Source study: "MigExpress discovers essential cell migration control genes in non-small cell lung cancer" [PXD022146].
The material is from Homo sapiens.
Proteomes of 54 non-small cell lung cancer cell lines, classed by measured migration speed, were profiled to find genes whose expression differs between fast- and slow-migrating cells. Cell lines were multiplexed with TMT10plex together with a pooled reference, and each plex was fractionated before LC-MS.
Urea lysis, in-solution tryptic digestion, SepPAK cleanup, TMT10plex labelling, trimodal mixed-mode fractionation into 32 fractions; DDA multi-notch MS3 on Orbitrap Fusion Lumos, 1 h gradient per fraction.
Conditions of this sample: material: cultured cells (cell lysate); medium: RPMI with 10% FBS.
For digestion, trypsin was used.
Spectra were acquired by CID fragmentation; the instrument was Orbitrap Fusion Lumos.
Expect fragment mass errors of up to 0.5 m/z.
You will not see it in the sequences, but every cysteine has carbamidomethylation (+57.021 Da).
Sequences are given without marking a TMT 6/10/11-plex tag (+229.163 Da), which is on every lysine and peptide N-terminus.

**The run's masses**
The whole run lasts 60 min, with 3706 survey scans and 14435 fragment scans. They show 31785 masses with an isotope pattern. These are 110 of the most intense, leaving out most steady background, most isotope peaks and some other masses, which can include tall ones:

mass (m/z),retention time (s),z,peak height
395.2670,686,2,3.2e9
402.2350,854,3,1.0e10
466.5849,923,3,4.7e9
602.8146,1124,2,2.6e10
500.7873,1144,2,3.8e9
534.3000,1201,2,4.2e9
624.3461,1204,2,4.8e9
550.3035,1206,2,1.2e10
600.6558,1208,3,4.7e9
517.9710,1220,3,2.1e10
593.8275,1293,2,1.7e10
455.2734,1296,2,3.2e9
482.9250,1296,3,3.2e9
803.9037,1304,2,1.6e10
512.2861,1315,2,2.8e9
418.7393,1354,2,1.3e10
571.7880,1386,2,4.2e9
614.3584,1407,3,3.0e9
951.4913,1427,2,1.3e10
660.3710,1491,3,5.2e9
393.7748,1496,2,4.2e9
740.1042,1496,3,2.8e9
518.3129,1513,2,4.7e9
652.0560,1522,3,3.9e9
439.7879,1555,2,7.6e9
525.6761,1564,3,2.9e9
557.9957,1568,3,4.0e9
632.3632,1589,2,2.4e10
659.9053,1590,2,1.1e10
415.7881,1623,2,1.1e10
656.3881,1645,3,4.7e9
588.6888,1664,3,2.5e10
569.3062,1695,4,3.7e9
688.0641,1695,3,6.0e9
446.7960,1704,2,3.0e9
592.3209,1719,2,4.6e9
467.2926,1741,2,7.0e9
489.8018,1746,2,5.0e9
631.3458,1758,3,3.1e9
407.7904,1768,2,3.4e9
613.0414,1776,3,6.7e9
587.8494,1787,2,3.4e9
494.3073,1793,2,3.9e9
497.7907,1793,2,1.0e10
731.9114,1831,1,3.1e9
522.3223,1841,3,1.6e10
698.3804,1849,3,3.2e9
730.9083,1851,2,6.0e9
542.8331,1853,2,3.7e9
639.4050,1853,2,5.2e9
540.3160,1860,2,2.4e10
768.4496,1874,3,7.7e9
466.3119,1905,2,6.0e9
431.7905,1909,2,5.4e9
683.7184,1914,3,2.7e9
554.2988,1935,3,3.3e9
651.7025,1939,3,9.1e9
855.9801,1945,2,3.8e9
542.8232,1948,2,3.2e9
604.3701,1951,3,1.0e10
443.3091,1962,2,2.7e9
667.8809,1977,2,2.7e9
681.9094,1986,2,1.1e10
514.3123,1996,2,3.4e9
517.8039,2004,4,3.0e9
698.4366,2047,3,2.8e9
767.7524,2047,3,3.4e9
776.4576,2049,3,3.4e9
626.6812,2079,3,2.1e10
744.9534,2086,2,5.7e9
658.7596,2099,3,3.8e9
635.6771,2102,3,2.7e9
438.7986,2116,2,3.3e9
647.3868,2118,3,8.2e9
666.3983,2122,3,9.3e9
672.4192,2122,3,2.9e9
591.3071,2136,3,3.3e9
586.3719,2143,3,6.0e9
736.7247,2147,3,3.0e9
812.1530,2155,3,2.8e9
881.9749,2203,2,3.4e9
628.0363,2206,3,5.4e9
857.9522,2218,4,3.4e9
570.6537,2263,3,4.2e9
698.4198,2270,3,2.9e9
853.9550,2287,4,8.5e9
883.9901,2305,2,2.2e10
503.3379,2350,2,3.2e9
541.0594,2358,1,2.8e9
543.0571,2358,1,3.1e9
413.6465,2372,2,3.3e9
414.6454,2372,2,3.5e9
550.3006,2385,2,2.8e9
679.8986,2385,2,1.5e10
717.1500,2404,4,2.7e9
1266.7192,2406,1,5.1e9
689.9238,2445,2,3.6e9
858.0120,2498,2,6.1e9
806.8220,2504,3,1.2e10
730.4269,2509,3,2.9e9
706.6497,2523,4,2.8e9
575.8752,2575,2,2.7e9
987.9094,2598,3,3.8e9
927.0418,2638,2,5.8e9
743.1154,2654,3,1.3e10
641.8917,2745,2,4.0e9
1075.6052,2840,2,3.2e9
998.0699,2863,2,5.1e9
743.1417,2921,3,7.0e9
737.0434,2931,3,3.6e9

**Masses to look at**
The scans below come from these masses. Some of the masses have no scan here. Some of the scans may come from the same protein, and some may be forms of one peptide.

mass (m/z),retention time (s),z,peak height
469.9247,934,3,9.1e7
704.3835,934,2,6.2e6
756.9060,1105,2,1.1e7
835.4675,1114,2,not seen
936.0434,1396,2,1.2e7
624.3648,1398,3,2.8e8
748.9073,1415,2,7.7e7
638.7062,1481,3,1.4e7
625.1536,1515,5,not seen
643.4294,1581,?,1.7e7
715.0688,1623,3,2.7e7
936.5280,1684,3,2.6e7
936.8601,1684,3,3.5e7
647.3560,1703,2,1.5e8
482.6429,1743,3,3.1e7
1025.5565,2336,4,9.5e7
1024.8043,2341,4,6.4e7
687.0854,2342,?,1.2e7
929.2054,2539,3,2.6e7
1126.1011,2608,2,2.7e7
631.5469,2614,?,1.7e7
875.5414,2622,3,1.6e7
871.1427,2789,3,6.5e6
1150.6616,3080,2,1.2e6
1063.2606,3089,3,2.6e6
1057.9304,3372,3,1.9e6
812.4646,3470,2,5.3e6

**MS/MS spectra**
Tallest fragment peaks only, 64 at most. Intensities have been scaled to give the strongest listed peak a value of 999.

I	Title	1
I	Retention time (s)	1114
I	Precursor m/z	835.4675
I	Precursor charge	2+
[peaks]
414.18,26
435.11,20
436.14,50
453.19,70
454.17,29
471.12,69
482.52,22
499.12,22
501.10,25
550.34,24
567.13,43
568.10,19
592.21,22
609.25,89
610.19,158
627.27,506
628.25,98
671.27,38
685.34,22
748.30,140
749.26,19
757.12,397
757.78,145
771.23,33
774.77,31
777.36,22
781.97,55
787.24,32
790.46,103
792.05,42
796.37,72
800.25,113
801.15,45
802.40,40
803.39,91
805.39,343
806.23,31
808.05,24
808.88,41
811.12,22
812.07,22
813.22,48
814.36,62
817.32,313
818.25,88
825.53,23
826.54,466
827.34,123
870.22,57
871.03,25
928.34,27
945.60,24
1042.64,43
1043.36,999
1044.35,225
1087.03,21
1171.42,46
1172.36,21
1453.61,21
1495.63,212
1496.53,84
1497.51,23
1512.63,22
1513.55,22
Assignment: AISGLEQDQPARR (99%)
Peak annotations: 414.18 = b2+, 499.12 = y4+, 501.10 = b3+, 609.25 = y5-H2O+, 610.19 = y5-NH3+, 627.27 = y5+, 628.25 = y5+ 13C, 671.27 = b5+, 685.34 = y12++, 748.30 = b12++, 800.25 = b6+, 801.15 = b6+ 13C, 826.54 = p-H2O++, 870.22 = y7+, 871.03 = y7+ 13C, 928.34 = b7+, 1043.36 = b8+, 1044.35 = b8+ 13C, 1171.42 = b9+, 1172.36 = b9+ 13C, 1495.63 = b12+, 1496.53 = b12+ 13C

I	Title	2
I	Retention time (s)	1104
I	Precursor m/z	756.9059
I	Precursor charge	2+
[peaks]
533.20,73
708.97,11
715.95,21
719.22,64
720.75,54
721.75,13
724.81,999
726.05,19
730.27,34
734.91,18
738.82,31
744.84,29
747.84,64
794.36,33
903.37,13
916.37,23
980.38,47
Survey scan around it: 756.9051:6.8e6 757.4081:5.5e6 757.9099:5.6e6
Assignment: STDADLAM[+15.9949]SK (90%)
Peak annotations: 533.20 = b3+, 719.22 = b5+, 747.84 = p-H2O++, 794.36 = y5+, 903.37 = b7+, 980.38 = y7+

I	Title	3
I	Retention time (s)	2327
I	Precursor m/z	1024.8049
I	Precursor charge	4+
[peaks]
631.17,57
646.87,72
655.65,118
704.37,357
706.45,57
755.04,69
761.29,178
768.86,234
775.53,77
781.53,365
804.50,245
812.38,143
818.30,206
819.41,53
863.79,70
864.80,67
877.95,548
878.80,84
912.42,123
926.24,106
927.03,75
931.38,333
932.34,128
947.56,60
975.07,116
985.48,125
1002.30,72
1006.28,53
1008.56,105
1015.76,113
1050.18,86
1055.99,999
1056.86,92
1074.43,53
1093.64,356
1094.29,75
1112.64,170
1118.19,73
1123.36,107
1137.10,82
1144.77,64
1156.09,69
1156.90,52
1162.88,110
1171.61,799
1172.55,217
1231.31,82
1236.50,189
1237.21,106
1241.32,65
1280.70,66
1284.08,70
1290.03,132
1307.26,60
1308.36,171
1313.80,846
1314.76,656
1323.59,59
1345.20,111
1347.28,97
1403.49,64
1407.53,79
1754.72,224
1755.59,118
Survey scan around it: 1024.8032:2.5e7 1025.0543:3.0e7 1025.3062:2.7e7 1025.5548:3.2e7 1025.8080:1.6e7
Assignment: CLQSGTLFRDEAFPPVPQSLGYKDLGPNSSK (99%)
Peak annotations: 631.17 = b3+, 646.87 = b9++, 704.37 = b10++, 761.29 = y5+, 768.86 = b11++, 781.53 = y18+++, 804.50 = b12++, 812.38 = y11++, 818.30 = y6+, 819.41 = y6+ 13C, 877.95 = b13++, 912.42 = y13++, 926.24 = b14++, 931.38 = y7+, 932.34 = y7+ 13C, 975.07 = b15++, 1055.99 = b24+++, 1093.64 = b25+++, 1112.64 = b26+++, 1123.36 = y17++, 1137.10 = b18++, 1156.09 = y28+++, 1171.61 = y18++, 1237.21 = b20++, 1280.70 = y20++, 1345.20 = y21++, 1347.28 = b22++, 1407.53 = b10+, 1754.72 = b13+, 1755.59 = b13+ 13C

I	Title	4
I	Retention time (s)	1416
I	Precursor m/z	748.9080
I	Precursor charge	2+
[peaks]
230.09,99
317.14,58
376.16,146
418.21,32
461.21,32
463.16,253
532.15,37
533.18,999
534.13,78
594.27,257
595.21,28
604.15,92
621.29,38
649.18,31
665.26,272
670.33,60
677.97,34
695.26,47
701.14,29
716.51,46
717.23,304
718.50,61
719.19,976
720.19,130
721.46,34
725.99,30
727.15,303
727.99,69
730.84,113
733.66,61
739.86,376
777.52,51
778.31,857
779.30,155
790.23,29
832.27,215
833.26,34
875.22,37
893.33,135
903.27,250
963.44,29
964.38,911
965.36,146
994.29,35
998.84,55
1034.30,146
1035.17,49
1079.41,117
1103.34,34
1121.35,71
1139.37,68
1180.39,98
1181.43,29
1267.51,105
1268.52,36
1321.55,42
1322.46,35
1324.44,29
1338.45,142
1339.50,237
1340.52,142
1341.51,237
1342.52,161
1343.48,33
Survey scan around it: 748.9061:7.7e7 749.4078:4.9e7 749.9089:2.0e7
Relative to scan 2, the neutral mass is about 16.00 Da lighter. Shared peaks include scan 2's b3+, b5+ and b7+. Shifted by that mass: that scan's y5+ to 778.31, y7+ to 964.38.
Assignment: STDADLAMSK (99%)
Peak annotations: 317.14 = b1+, 376.16 = y1+, 418.21 = b2+, 463.16 = y2+, 533.18 = b3+, 534.13 = b3+ 13C, 594.27 = y3+, 595.21 = y3+ 13C, 604.15 = b4+, 665.26 = y4+, 701.14 = b5-H2O+, 719.19 = b5+, 720.19 = b5+ 13C, 739.86 = p-H2O++, 778.31 = y5+, 779.30 = y5+ 13C, 832.27 = b6+, 833.26 = b6+ 13C, 893.33 = y6+, 903.27 = b7+, 964.38 = y7+, 965.36 = y7+ 13C, 1034.30 = b8+, 1035.17 = b8+ 13C, 1079.41 = y8+, 1103.34 = b9-H2O+, 1121.35 = b9+, 1180.39 = y9+, 1181.43 = y9+ 13C

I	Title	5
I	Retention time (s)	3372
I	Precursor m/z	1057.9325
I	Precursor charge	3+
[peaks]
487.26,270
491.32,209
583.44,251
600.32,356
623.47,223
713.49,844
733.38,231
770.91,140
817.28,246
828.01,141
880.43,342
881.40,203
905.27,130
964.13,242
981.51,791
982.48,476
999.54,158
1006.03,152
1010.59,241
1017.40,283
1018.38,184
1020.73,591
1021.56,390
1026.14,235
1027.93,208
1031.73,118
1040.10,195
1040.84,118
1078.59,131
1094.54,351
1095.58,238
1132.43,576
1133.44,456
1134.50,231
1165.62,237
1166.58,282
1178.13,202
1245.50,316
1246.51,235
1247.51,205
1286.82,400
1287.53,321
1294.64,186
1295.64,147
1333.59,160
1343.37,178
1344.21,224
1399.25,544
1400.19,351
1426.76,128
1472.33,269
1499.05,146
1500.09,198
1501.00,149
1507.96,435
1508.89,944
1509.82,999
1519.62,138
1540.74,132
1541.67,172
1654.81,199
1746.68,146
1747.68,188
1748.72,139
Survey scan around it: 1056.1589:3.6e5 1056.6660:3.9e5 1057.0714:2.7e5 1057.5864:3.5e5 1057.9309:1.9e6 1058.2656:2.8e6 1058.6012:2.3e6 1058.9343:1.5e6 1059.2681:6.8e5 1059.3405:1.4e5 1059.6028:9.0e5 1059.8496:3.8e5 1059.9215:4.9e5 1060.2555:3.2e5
Assignment: GSLLGCSIDISSVLDMEAITFKK (99%)
Peak annotations: 487.26 = b3+, 491.32 = y4++, 583.44 = y6++, 600.32 = b4+, 713.49 = y8++, 733.38 = y2+, 770.91 = y9++, 817.28 = b6+, 880.43 = y3+, 881.40 = y3+ 13C, 964.13 = y13++, 981.51 = y4+, 982.48 = y4+ 13C, 1017.40 = b8+, 1018.38 = b8+ 13C, 1020.73 = y14++, 1094.54 = y5+, 1095.58 = y5+ 13C, 1132.43 = b9+, 1133.44 = b9+ 13C, 1165.62 = y6+, 1178.13 = y17++, 1245.50 = b10+, 1246.51 = b10+ 13C, 1286.82 = y19++, 1294.64 = y7+, 1295.64 = y7+ 13C, 1343.37 = y20++, 1540.74 = y9+, 1746.68 = b15+, 1747.68 = b15+ 13C

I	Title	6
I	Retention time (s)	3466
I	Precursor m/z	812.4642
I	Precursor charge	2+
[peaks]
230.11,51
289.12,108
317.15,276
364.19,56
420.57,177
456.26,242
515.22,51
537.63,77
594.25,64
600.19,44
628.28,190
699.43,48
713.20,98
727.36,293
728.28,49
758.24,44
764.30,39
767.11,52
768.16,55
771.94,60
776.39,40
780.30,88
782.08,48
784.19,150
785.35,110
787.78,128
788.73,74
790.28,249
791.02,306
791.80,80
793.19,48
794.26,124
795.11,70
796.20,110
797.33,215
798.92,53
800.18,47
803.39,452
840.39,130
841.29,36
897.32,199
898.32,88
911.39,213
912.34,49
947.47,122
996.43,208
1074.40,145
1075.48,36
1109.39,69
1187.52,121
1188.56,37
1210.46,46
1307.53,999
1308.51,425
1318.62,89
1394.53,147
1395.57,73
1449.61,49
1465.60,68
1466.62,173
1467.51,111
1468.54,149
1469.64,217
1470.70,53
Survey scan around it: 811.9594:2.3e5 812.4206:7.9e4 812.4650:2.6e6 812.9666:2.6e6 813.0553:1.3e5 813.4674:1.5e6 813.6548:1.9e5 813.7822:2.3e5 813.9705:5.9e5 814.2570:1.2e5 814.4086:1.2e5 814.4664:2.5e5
Assignment: SPTLVIAYLMMR (99%)
Peak annotations: 289.12 = a1+, 317.15 = b1+, 515.22 = b3+, 600.19 = a4+, 628.28 = b4+, 699.43 = a5+, 713.20 = y5+, 727.36 = b5+, 728.28 = b5+ 13C, 784.19 = y6+, 803.39 = p-H2O++, 840.39 = b6+, 841.29 = b6+ 13C, 897.32 = y7+, 898.32 = y7+ 13C, 911.39 = b7+, 912.34 = b7+ 13C, 996.43 = y8+, 1074.40 = b8+, 1075.48 = b8+ 13C, 1109.39 = y9+, 1187.52 = b9+, 1188.56 = b9+ 13C, 1210.46 = y10+, 1307.53 = y11+, 1308.51 = y11+ 13C, 1318.62 = b10+, 1449.61 = b11+

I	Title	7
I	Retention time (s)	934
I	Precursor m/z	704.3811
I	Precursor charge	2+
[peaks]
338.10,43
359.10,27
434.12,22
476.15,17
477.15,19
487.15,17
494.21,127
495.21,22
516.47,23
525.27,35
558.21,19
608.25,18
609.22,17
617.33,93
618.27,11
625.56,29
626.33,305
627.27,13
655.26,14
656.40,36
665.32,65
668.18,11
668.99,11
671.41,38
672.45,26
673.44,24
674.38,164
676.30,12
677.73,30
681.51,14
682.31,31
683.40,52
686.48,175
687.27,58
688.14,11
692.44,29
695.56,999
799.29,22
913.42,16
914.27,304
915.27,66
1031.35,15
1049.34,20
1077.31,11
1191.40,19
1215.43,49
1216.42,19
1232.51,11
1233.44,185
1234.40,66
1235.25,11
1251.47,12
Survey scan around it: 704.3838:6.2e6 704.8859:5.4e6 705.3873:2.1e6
Assignment: EQALQDYRR (99%)
Peak annotations: 359.10 = b1+, 494.21 = y3+, 495.21 = y3+ 13C, 525.27 = y8++, 617.33 = b8++, 671.41 = b4+, 695.56 = p-H2O++, 799.29 = b5+, 914.27 = b6+, 915.27 = b6+ 13C, 1215.43 = b8-H2O+, 1216.42 = b8-H2O+ 13C, 1233.44 = b8+, 1234.40 = b8+ 13C

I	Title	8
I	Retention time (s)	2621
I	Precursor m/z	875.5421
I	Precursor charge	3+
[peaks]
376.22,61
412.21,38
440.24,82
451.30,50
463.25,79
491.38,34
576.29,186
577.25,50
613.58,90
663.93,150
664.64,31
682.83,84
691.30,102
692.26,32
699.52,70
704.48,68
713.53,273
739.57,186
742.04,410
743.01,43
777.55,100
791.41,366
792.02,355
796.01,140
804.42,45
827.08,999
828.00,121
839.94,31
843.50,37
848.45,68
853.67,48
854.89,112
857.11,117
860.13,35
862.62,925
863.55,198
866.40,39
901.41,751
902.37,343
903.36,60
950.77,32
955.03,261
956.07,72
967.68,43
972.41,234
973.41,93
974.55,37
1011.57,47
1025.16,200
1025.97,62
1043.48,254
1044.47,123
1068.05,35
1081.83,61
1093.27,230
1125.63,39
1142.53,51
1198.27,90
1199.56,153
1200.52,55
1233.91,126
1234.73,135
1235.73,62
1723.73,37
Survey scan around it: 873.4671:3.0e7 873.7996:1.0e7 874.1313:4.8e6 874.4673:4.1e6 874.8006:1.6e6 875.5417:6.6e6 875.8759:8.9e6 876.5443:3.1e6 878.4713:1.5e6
Assignment: PIPKSPFTVGVAAPLDLSK (99%)
Peak annotations: 376.22 = y1+, 412.21 = a2+, 440.24 = b2+, 451.30 = y6++, 463.25 = y2+, 491.38 = b5++, 576.29 = y3+, 577.25 = y3+ 13C, 613.58 = b7++, 663.93 = b8++, 691.30 = y4+, 692.26 = y4+ 13C, 704.48 = b9-H2O++, 713.53 = b9++, 742.04 = b10++, 791.41 = b11++, 804.42 = y5+, 827.08 = b12++, 857.11 = y15-H2O++, 862.62 = b13++, 901.41 = y6+, 902.37 = y6+ 13C, 967.68 = b15++, 972.41 = y7+, 973.41 = y7+ 13C, 1025.16 = b16++, 1043.48 = y8+, 1093.27 = y17++, 1142.53 = y9+, 1199.56 = y10+, 1200.52 = y10+ 13C

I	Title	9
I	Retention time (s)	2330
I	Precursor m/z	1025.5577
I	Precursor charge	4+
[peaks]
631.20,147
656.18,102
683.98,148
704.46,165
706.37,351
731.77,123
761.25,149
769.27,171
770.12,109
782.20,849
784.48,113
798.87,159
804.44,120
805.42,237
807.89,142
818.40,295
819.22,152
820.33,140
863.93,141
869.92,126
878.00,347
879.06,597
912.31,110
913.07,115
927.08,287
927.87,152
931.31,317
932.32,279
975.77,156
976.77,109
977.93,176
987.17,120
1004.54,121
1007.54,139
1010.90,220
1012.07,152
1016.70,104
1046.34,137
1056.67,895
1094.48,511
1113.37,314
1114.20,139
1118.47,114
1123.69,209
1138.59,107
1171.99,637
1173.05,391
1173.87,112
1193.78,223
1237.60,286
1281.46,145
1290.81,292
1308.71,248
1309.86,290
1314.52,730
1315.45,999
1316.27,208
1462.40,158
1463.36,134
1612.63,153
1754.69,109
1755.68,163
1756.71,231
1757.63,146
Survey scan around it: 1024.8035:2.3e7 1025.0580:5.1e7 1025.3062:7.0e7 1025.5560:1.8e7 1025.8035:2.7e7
Assignment: CLQSGTLFRDEAFPPVPQSLGYKDLGPNSSK via the M+3 peak (80%); CLQSGTLFRDEAFPPVPQ[+0.9840]SLGYKDLGPNSSK via the M+2 peak (10%)
Peak annotations, assuming the first: 631.20 = b3+, 683.98 = y15+++, 704.46 = b10++, 761.25 = y5+, 804.44 = b12++, 818.40 = y6+, 819.22 = y6+ 13C, 878.00 = b13++, 931.31 = y7+, 1046.34 = y8+, 1171.99 = y18++, 1237.60 = b20++, 1754.69 = b13+

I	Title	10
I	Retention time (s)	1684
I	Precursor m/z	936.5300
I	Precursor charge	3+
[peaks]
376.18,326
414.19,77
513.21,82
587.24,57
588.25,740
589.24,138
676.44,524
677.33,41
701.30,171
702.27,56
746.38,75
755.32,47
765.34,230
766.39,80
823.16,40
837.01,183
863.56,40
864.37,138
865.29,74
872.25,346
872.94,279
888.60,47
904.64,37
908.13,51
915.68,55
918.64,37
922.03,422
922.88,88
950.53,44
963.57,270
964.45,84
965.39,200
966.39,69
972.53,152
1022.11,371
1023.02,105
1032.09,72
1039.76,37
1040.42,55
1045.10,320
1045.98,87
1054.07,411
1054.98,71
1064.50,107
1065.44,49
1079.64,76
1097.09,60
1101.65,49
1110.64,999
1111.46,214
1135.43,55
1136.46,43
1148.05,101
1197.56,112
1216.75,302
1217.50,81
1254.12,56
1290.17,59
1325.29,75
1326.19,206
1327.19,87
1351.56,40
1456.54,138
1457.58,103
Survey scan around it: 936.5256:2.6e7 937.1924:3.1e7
Assignment: AIVHDNKDGTYAVTYIPDK (99%)
Peak annotations: 376.18 = y1+, 414.19 = b2+, 513.21 = b3+, 588.25 = y3+, 589.24 = y3+ 13C, 676.44 = b8++, 701.30 = y4+, 702.27 = y4+ 13C, 746.38 = b10-H2O++, 755.32 = b10++, 765.34 = b5+, 766.39 = b5+ 13C, 837.01 = b11++, 864.37 = y5+, 865.29 = y5+ 13C, 872.25 = b12++, 922.03 = b13++, 963.57 = b14-H2O++, 965.39 = y6+, 966.39 = y6+ 13C, 972.53 = b14++, 1022.11 = y14++, 1045.10 = b15-H2O++, 1054.07 = b15++, 1064.50 = y7+, 1065.44 = y7+ 13C, 1079.64 = y15++, 1101.65 = b16-H2O++, 1110.64 = b16++, 1135.43 = y8+, 1136.46 = y8+ 13C, 1148.05 = y16++, 1197.56 = y17++, 1216.75 = b18++, 1254.12 = y18++, 1351.56 = b8+, 1456.54 = y11+, 1457.58 = y11+ 13C

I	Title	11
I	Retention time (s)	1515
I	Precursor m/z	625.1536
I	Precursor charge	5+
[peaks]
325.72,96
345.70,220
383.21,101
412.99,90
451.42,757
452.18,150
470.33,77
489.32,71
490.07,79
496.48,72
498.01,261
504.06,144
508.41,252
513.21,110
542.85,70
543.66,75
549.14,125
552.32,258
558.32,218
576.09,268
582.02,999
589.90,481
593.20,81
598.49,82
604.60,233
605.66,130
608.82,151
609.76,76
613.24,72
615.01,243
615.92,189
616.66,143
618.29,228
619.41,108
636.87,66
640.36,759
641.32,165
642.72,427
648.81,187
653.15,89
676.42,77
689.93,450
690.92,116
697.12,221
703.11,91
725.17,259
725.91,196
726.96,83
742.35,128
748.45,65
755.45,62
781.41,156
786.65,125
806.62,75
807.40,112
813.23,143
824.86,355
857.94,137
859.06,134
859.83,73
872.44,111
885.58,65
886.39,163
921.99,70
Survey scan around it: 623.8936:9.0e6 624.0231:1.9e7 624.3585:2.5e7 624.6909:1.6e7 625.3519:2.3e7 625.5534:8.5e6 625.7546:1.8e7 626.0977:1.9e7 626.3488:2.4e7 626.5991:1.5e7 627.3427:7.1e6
Compared with scan 10, the neutral mass is about 314.16 Da heavier. The peaks in common include that scan's b3+, b8++, b10++, b12++ and b13++.
Assignment: AIVHDNKDGTYAVTYIPDKTGR (99%)
Peak annotations: 325.72 = b4++, 383.21 = b5++, 513.21 = b3+, 582.02 = b12+++, 589.90 = y8++, 640.36 = y9++, 676.42 = b8++, 689.93 = y10++, 755.45 = b10++, 824.86 = y18+++, 872.44 = b12++, 885.58 = y6-NH3+, 921.99 = b13++

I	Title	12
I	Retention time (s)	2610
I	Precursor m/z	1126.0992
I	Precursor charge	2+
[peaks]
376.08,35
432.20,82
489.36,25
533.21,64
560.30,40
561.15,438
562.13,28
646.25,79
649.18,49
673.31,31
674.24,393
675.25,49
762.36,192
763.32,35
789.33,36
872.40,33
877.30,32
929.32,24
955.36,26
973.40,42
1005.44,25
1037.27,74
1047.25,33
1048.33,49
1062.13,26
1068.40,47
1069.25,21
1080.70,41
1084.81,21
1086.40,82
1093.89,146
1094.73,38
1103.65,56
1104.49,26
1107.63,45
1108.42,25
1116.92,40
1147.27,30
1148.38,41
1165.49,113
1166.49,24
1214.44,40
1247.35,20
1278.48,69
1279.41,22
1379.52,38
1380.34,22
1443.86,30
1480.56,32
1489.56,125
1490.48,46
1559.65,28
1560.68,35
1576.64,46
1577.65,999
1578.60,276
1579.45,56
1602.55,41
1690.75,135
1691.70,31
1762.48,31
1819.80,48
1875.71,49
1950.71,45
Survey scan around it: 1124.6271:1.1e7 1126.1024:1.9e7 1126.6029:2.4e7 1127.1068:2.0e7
Assignment: AMEIPTTIQCDLCLK (99%)
Peak annotations: 376.08 = y1+, 432.20 = b2+, 533.21 = a3+, 561.15 = b3+, 562.13 = b3+ 13C, 646.25 = a4+, 649.18 = y3+, 674.24 = b4+, 675.25 = b4+ 13C, 762.36 = y4+, 763.32 = y4+ 13C, 789.33 = y11++, 872.40 = b6+, 877.30 = y5+, 955.36 = b7-H2O+, 973.40 = b7+, 1037.27 = y6+, 1068.40 = b8-H2O+, 1069.25 = b8-H2O+ 13C, 1086.40 = b8+, 1116.92 = p-H2O++, 1148.38 = y7-NH3+, 1165.49 = y7+, 1166.49 = y7+ 13C, 1214.44 = b9+, 1278.48 = y8+, 1279.41 = y8+ 13C, 1379.52 = y9+, 1380.34 = y9+ 13C, 1480.56 = y10+, 1489.56 = b11+, 1490.48 = b11+ 13C, 1559.65 = y11-H2O+, 1560.68 = y11-NH3+, 1577.65 = y11+, 1578.60 = y11+ 13C, 1602.55 = b12+, 1690.75 = y12+, 1691.70 = y12+ 13C, 1819.80 = y13+, 1875.71 = b14+

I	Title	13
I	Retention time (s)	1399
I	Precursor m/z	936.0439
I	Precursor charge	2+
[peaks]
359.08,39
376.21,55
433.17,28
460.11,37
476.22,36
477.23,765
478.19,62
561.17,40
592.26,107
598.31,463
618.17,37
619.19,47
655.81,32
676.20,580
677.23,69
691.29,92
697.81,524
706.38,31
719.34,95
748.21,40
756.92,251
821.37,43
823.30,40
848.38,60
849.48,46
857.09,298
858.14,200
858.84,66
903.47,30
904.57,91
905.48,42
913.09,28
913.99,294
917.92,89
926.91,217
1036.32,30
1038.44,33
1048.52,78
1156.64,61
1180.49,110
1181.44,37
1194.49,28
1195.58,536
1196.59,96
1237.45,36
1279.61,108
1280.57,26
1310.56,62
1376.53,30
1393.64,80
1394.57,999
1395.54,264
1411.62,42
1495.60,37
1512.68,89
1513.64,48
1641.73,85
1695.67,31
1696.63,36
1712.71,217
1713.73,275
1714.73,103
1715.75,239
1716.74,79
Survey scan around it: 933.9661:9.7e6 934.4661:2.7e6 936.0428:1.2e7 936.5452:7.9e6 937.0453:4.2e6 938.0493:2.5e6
Assignment: ETTDFKVDTK (99%)
Peak annotations: 376.21 = y1+, 460.11 = b2+, 477.23 = y2+, 478.19 = y2+ 13C, 561.17 = b3+, 592.26 = y3+, 598.31 = y6++, 655.81 = y7++, 676.20 = b4+, 677.23 = b4+ 13C, 691.29 = y4+, 697.81 = b8++, 706.38 = y8++, 756.92 = y9++, 823.30 = b5+, 926.91 = p-H2O++, 1048.52 = y5+, 1180.49 = b6+, 1181.44 = b6+ 13C, 1195.58 = y6+, 1196.59 = y6+ 13C, 1279.61 = b7+, 1280.57 = b7+ 13C, 1310.56 = y7+, 1376.53 = b8-H2O+, 1393.64 = y8-H2O+, 1394.57 = b8+, 1395.54 = b8+ 13C, 1411.62 = y8+, 1495.60 = b9+, 1512.68 = y9+, 1513.64 = y9+ 13C

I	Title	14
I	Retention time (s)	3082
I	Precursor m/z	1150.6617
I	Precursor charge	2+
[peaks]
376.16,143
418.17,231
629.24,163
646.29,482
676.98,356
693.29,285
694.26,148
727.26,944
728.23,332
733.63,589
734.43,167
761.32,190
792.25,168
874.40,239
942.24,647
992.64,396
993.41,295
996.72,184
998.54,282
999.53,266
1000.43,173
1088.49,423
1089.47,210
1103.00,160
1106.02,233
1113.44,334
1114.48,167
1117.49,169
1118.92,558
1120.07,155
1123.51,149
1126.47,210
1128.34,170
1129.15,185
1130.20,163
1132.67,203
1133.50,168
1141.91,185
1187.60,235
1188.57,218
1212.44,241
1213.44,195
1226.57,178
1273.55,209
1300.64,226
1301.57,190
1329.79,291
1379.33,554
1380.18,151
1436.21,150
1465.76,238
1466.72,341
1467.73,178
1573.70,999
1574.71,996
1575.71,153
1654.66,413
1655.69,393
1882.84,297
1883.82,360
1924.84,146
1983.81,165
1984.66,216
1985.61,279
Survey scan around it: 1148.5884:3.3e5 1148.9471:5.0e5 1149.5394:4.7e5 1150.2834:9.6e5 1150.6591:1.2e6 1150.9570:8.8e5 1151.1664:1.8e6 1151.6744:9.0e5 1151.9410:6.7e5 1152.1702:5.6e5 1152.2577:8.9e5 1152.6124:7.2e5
Assignment: TSPPDSSVIVTLLDQAAK (99%)
Peak annotations: 376.16 = y1+, 418.17 = b2+, 629.24 = y4-NH3+, 646.29 = y4+, 727.26 = b5+, 728.23 = b5+ 13C, 761.32 = y5+, 874.40 = y6+, 942.24 = y16++, 1088.49 = y8+, 1089.47 = y8+ 13C, 1113.44 = b9+, 1114.48 = b9+ 13C, 1187.60 = y9+, 1188.57 = y9+ 13C, 1212.44 = b10+, 1213.44 = b10+ 13C, 1300.64 = y10+, 1301.57 = y10+ 13C, 1573.70 = y13+, 1574.71 = y13+ 13C, 1654.66 = b14+, 1655.69 = b14+ 13C, 1882.84 = y16+, 1883.82 = y16+ 13C, 1924.84 = b17+

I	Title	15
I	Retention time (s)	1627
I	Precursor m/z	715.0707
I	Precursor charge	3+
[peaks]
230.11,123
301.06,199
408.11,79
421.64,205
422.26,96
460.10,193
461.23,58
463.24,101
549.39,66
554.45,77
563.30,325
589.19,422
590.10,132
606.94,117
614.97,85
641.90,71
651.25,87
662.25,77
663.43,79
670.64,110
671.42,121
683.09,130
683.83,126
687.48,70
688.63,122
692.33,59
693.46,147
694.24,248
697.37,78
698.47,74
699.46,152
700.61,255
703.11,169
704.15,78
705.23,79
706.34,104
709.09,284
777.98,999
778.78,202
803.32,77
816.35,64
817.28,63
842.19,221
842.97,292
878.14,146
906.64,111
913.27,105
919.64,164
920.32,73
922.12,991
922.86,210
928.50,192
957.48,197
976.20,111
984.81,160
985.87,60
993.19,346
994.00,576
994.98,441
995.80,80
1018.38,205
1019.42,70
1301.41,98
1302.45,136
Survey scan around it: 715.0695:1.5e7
Assignment: APSKPWSQVDEATIR (99%)
Peak annotations: 301.06 = b1+, 421.64 = b4++, 460.10 = y4+, 461.23 = y4+ 13C, 563.30 = b6++, 589.19 = y5+, 590.10 = y5+ 13C, 606.94 = b7++, 614.97 = y14+++, 651.25 = y11++, 670.64 = b8++, 709.09 = p-H2O+++, 777.98 = b10++, 803.32 = y7+, 842.19 = b11++, 878.14 = b12++, 922.12 = y14++, 928.50 = b13++, 984.81 = b14++, 1018.38 = y9+, 1019.42 = y9+ 13C, 1301.41 = y11+

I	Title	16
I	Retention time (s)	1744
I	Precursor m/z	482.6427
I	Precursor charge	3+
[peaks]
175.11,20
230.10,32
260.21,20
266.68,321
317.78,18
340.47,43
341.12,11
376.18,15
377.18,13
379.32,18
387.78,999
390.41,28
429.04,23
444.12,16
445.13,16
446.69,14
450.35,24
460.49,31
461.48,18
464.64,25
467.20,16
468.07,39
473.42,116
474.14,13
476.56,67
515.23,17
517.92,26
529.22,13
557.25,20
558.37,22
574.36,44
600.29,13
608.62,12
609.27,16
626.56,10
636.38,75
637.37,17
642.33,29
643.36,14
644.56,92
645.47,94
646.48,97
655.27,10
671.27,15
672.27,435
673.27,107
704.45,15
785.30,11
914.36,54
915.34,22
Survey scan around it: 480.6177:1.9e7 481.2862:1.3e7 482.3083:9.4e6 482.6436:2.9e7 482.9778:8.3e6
Assignment: TLIDLEKR (99%)
Peak annotations: 266.68 = y2++, 387.78 = y4++, 558.37 = y7++, 636.38 = b7++, 644.56 = y3-NH3+ or a4+, 672.27 = b4+, 673.27 = b4+ 13C, 914.36 = b6+, 915.34 = b6+ 13C

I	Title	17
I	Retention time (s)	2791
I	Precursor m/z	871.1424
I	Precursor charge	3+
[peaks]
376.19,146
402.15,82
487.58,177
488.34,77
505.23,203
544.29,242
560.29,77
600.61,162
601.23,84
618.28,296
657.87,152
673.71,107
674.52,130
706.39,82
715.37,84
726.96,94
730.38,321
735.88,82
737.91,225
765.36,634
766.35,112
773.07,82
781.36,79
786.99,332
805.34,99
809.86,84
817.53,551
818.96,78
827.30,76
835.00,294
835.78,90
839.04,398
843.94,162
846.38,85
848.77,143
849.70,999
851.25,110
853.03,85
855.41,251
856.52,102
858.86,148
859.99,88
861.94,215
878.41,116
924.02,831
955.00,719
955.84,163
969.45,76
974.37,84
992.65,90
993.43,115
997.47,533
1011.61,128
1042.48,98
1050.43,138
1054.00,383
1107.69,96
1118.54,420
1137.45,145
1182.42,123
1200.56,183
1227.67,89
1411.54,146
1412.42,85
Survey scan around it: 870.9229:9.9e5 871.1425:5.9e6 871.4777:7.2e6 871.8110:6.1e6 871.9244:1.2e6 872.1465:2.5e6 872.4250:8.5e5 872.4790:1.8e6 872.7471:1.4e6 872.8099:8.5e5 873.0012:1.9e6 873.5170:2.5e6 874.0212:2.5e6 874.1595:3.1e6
Assignment: M[+15.9949]IHSLFLINCSGDIFLEK (98%)
Peak annotations: 376.19 = y1+, 487.58 = b6++, 505.23 = y2+, 544.29 = b7++, 560.29 = y8-H2O++, 601.23 = y3-NH3+ or b8++, 618.28 = y3+, 657.87 = b9++, 706.39 = y10++, 737.91 = b10++, 765.36 = y4+, 766.35 = y4+ 13C, 781.36 = b11++, 809.86 = b12++, 827.30 = b5+, 878.41 = y5+, 924.02 = b14++, 974.37 = b6+, 993.43 = y6+, 997.47 = b15++, 1050.43 = y7+, 1054.00 = b16++, 1118.54 = b17++ or y17++, 1137.45 = y8+, 1200.56 = b8+, 1411.54 = y10+, 1412.42 = y10+ 13C

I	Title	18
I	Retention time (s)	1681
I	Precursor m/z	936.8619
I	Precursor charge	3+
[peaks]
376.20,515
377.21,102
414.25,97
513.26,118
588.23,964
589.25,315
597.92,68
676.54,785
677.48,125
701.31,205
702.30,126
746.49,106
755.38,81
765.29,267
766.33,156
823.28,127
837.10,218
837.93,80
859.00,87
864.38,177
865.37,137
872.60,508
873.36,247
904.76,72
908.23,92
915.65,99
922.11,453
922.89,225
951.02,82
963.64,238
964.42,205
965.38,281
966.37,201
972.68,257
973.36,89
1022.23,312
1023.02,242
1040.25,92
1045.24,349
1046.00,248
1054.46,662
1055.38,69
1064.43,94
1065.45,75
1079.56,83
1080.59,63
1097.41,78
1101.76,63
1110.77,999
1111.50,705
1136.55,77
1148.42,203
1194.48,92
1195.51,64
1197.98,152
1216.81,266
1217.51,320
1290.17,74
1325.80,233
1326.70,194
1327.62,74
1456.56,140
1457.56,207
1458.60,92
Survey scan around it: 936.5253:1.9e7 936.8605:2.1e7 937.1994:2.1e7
Assignment: AIVHDNKDGTYAVTYIPDK via the M+1 peak (99%)
Peak annotations: 376.20 = y1+, 377.21 = y1+ 13C, 414.25 = b2+, 513.26 = b3+, 588.23 = y3+, 589.25 = y3+ 13C, 676.54 = b8++, 701.31 = y4+, 746.49 = b10-H2O++, 755.38 = b10++, 765.29 = b5+, 766.33 = b5+ 13C, 837.10 = b11++, 864.38 = y5+, 872.60 = b12++, 922.11 = b13++, 963.64 = b14-H2O++, 965.38 = y6+, 966.37 = y6+ 13C, 972.68 = b14++, 1022.23 = y14++, 1045.24 = b15-H2O++, 1054.46 = b15++, 1064.43 = y7+, 1065.45 = y7+ 13C, 1079.56 = y15++, 1101.76 = b16-H2O++, 1110.77 = b16++, 1148.42 = y16++, 1197.98 = y17++, 1216.81 = b18++, 1456.56 = y11+

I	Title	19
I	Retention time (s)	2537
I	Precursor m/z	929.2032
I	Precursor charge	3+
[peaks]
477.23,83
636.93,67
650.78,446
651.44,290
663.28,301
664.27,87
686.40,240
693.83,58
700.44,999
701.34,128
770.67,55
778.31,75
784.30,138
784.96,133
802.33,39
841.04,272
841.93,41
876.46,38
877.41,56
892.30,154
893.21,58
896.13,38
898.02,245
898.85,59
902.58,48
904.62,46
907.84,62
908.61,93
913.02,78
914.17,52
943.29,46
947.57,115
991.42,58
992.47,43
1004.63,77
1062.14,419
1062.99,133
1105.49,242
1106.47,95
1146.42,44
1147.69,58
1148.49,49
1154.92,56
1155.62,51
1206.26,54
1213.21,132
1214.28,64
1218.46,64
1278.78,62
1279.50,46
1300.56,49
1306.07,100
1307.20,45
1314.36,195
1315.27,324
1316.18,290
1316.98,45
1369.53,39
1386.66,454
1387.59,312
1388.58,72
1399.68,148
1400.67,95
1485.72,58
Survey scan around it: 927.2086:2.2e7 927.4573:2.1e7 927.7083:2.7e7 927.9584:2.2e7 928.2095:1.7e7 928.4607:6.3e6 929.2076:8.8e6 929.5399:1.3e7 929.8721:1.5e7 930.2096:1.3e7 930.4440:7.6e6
Assignment: MMAN[-17.0265]GILKVPAINVNDSVTK (70%); something unlisted (30%)
Peak annotations: 477.23 = y2+, 650.78 = b8++, 663.28 = y4+, 664.27 = y4+ 13C, 693.83 = y11++, 700.44 = b9++, 778.31 = y5+, 784.30 = b11++, 802.33 = a6+, 841.04 = b12++, 892.30 = y6+, 893.21 = y6+ 13C, 898.02 = b13++, 913.02 = y13-H2O++, 943.29 = b7+, 947.57 = b14++, 991.42 = y7+, 992.47 = y7+ 13C, 1004.63 = b15++, 1062.14 = b16++, 1105.49 = y8+, 1106.47 = y8+ 13C, 1147.69 = y18++, 1213.21 = y19++, 1218.46 = y9+, 1300.56 = b8+, 1386.66 = y11+, 1387.59 = y11+ 13C, 1399.68 = b9+, 1400.67 = b9+ 13C, 1485.72 = y12+

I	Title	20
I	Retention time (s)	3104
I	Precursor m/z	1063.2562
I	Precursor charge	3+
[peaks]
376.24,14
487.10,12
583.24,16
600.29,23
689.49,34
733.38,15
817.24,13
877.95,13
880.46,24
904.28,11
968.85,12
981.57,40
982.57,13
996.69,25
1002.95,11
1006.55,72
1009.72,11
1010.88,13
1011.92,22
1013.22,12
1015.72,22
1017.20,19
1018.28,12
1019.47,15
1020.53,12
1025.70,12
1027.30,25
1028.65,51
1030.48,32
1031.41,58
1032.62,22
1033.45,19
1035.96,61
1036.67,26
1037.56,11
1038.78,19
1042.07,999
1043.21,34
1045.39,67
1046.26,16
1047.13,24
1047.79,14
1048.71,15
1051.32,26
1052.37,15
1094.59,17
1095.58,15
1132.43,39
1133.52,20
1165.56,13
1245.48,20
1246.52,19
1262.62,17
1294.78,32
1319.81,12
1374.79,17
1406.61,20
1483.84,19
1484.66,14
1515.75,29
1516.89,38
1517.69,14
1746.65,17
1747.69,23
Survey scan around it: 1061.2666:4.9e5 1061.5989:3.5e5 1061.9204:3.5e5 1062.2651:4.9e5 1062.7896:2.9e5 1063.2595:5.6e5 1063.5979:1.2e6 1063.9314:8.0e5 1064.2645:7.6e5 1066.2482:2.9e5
Relative to scan 5, this peptide measures about 15.97 Da heavier. The peaks in common include that scan's b4+, b9+, y3+ and y4+. Shifted by that mass, divided by the ion's charge: that scan's y14++ to 1028.65.
Assignment: GSLLGCSIDISSVLDM[+15.9949]EAITFKK (90%)
Peak annotations: 600.29 = b4+, 880.46 = y3+, 981.57 = y4+, 982.57 = y4+ 13C, 1011.92 = b17++, 1028.65 = y14++, 1132.43 = b9+, 1133.52 = b9+ 13C

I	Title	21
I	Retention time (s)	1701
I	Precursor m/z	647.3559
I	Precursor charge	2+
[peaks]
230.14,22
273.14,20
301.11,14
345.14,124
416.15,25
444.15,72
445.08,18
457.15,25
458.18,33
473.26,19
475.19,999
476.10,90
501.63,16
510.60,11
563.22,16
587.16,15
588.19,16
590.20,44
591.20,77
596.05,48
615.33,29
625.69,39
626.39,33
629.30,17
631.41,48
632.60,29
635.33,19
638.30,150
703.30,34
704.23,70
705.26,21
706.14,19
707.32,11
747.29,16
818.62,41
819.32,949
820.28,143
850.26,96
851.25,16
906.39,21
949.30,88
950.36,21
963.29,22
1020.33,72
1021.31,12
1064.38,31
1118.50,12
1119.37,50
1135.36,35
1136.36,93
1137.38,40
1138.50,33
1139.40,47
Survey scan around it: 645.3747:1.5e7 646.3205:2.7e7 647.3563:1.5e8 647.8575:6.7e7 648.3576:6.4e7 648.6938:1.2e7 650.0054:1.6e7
Assignment: DVFIDSGGVR (99%)
Peak annotations: 345.14 = b1+, 416.15 = a2+, 444.15 = b2+, 445.08 = b2+ 13C, 457.15 = y5-H2O+, 458.18 = y5-NH3+, 475.19 = y5+, 476.10 = y5+ 13C, 590.20 = y6+, 591.20 = b3+, 638.30 = p-H2O++, 703.30 = y7+, 704.23 = b4+, 705.26 = b4+ 13C, 819.32 = b5+, 820.28 = b5+ 13C, 850.26 = y8+, 851.25 = y8+ 13C, 906.39 = b6+, 949.30 = y9+, 950.36 = y9+ 13C, 963.29 = b7+, 1020.33 = b8+, 1021.31 = b8+ 13C, 1119.37 = b9+

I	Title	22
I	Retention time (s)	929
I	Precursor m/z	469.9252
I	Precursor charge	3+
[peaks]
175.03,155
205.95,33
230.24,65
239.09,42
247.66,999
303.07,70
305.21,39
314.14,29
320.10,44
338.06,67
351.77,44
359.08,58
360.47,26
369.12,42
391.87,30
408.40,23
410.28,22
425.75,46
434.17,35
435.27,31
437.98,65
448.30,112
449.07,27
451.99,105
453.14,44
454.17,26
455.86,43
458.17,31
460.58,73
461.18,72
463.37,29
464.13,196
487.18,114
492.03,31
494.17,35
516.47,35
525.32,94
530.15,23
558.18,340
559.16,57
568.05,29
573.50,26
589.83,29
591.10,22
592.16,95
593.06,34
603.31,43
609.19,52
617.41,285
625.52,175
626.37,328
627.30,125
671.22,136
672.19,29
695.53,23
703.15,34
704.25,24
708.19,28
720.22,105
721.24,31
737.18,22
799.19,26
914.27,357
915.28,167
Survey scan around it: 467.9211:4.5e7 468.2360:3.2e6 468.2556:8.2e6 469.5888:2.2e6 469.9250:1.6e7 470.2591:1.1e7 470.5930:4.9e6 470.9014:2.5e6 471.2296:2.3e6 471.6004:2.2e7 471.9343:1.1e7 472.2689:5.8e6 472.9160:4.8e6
The same neutral mass as scan 7, at another charge and at about the same time. Recurring here: scan 7's b1+, b4+, b6+, b8++, y3+ and y8++.
Assignment: EQALQDYRR (99%)
Peak annotations: 175.03 = y1+, 247.66 = y3++, 305.21 = y4++, 359.08 = b1+, 369.12 = y5++, 425.75 = y6++, 461.18 = y7++, 464.13 = p-H2O+++, 487.18 = b2+, 494.17 = y3+, 525.32 = y8++, 558.18 = b3+, 559.16 = b3+ 13C, 592.16 = y4-NH3+, 593.06 = y4-NH3+ 13C, 609.19 = y4+, 617.41 = b8++, 671.22 = b4+, 672.19 = b4+ 13C, 720.22 = y5-NH3+, 721.24 = y5-NH3+ 13C, 737.18 = y5+, 914.27 = b6+, 915.28 = b6+ 13C

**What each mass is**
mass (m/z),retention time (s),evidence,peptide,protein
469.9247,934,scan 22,EQALQDYRR,BIN3
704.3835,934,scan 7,EQALQDYRR,BIN3
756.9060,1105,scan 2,STDADLAM[+15.9949]SK,BIN3
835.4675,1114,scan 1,AISGLEQDQPARR,ZPR1
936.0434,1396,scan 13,ETTDFKVDTK,FLNB
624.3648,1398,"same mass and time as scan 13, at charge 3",ETTDFKVDTK,FLNB
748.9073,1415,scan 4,STDADLAMSK,BIN3
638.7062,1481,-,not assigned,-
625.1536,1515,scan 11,AIVHDNKDGTYAVTYIPDKTGR,FLNB
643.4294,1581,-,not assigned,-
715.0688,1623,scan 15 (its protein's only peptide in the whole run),APSKPWSQVDEATIR,YTHDC2 (rests on one peptide)
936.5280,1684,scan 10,AIVHDNKDGTYAVTYIPDK,FLNB
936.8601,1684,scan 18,AIVHDNKDGTYAVTYIPDK via the M+1 peak,FLNB
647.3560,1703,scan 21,DVFIDSGGVR,QNG1
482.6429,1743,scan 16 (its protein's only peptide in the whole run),TLIDLEKR,CEP120 (rests on one peptide)
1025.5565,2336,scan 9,CLQSGTLFRDEAFPPVPQSLGYKDLGPNSSK via the M+3 peak (uncertain),CAPN1
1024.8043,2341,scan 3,CLQSGTLFRDEAFPPVPQSLGYKDLGPNSSK,CAPN1
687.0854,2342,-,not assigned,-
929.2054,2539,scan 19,MMAN[-17.0265]GILKVPAINVNDSVTK (uncertain),"AHCY, if the peptide is right"
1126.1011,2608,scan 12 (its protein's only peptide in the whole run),AMEIPTTIQCDLCLK,MORC2 (rests on one peptide)
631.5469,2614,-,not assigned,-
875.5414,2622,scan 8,PIPKSPFTVGVAAPLDLSK,FLNB
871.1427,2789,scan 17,M[+15.9949]IHSLFLINCSGDIFLEK,AP3M1
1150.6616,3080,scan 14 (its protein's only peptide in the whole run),TSPPDSSVIVTLLDQAAK,SIRT1 (rests on one peptide)
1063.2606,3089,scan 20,GSLLGCSIDISSVLDM[+15.9949]EAITFKK,CAPN1
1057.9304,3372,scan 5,GSLLGCSIDISSVLDMEAITFKK,CAPN1
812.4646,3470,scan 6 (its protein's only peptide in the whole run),SPTLVIAYLMMR,DUSP3 (rests on one peptide)

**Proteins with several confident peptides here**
- Scans 2, 4, 7 and 22: 2 peptides of Bridging integrator 3 (BIN3, Q9NQY0). These scans cover residues 48-57 and 129-137 of its 253 residues.
- Scans 3, 5, 9 and 20: 2 peptides of Calpain-1 catalytic subunit (CAPN1, P07384). These scans cover residues 49-79 and 245-267 of its 714 residues.
- Scans 8, 10, 11, 13 and 18: 4 peptides of Filamin-B (FLNB, O75369). These scans cover residues 471-480, 928-946 and 1566-1587 of its 2602 residues.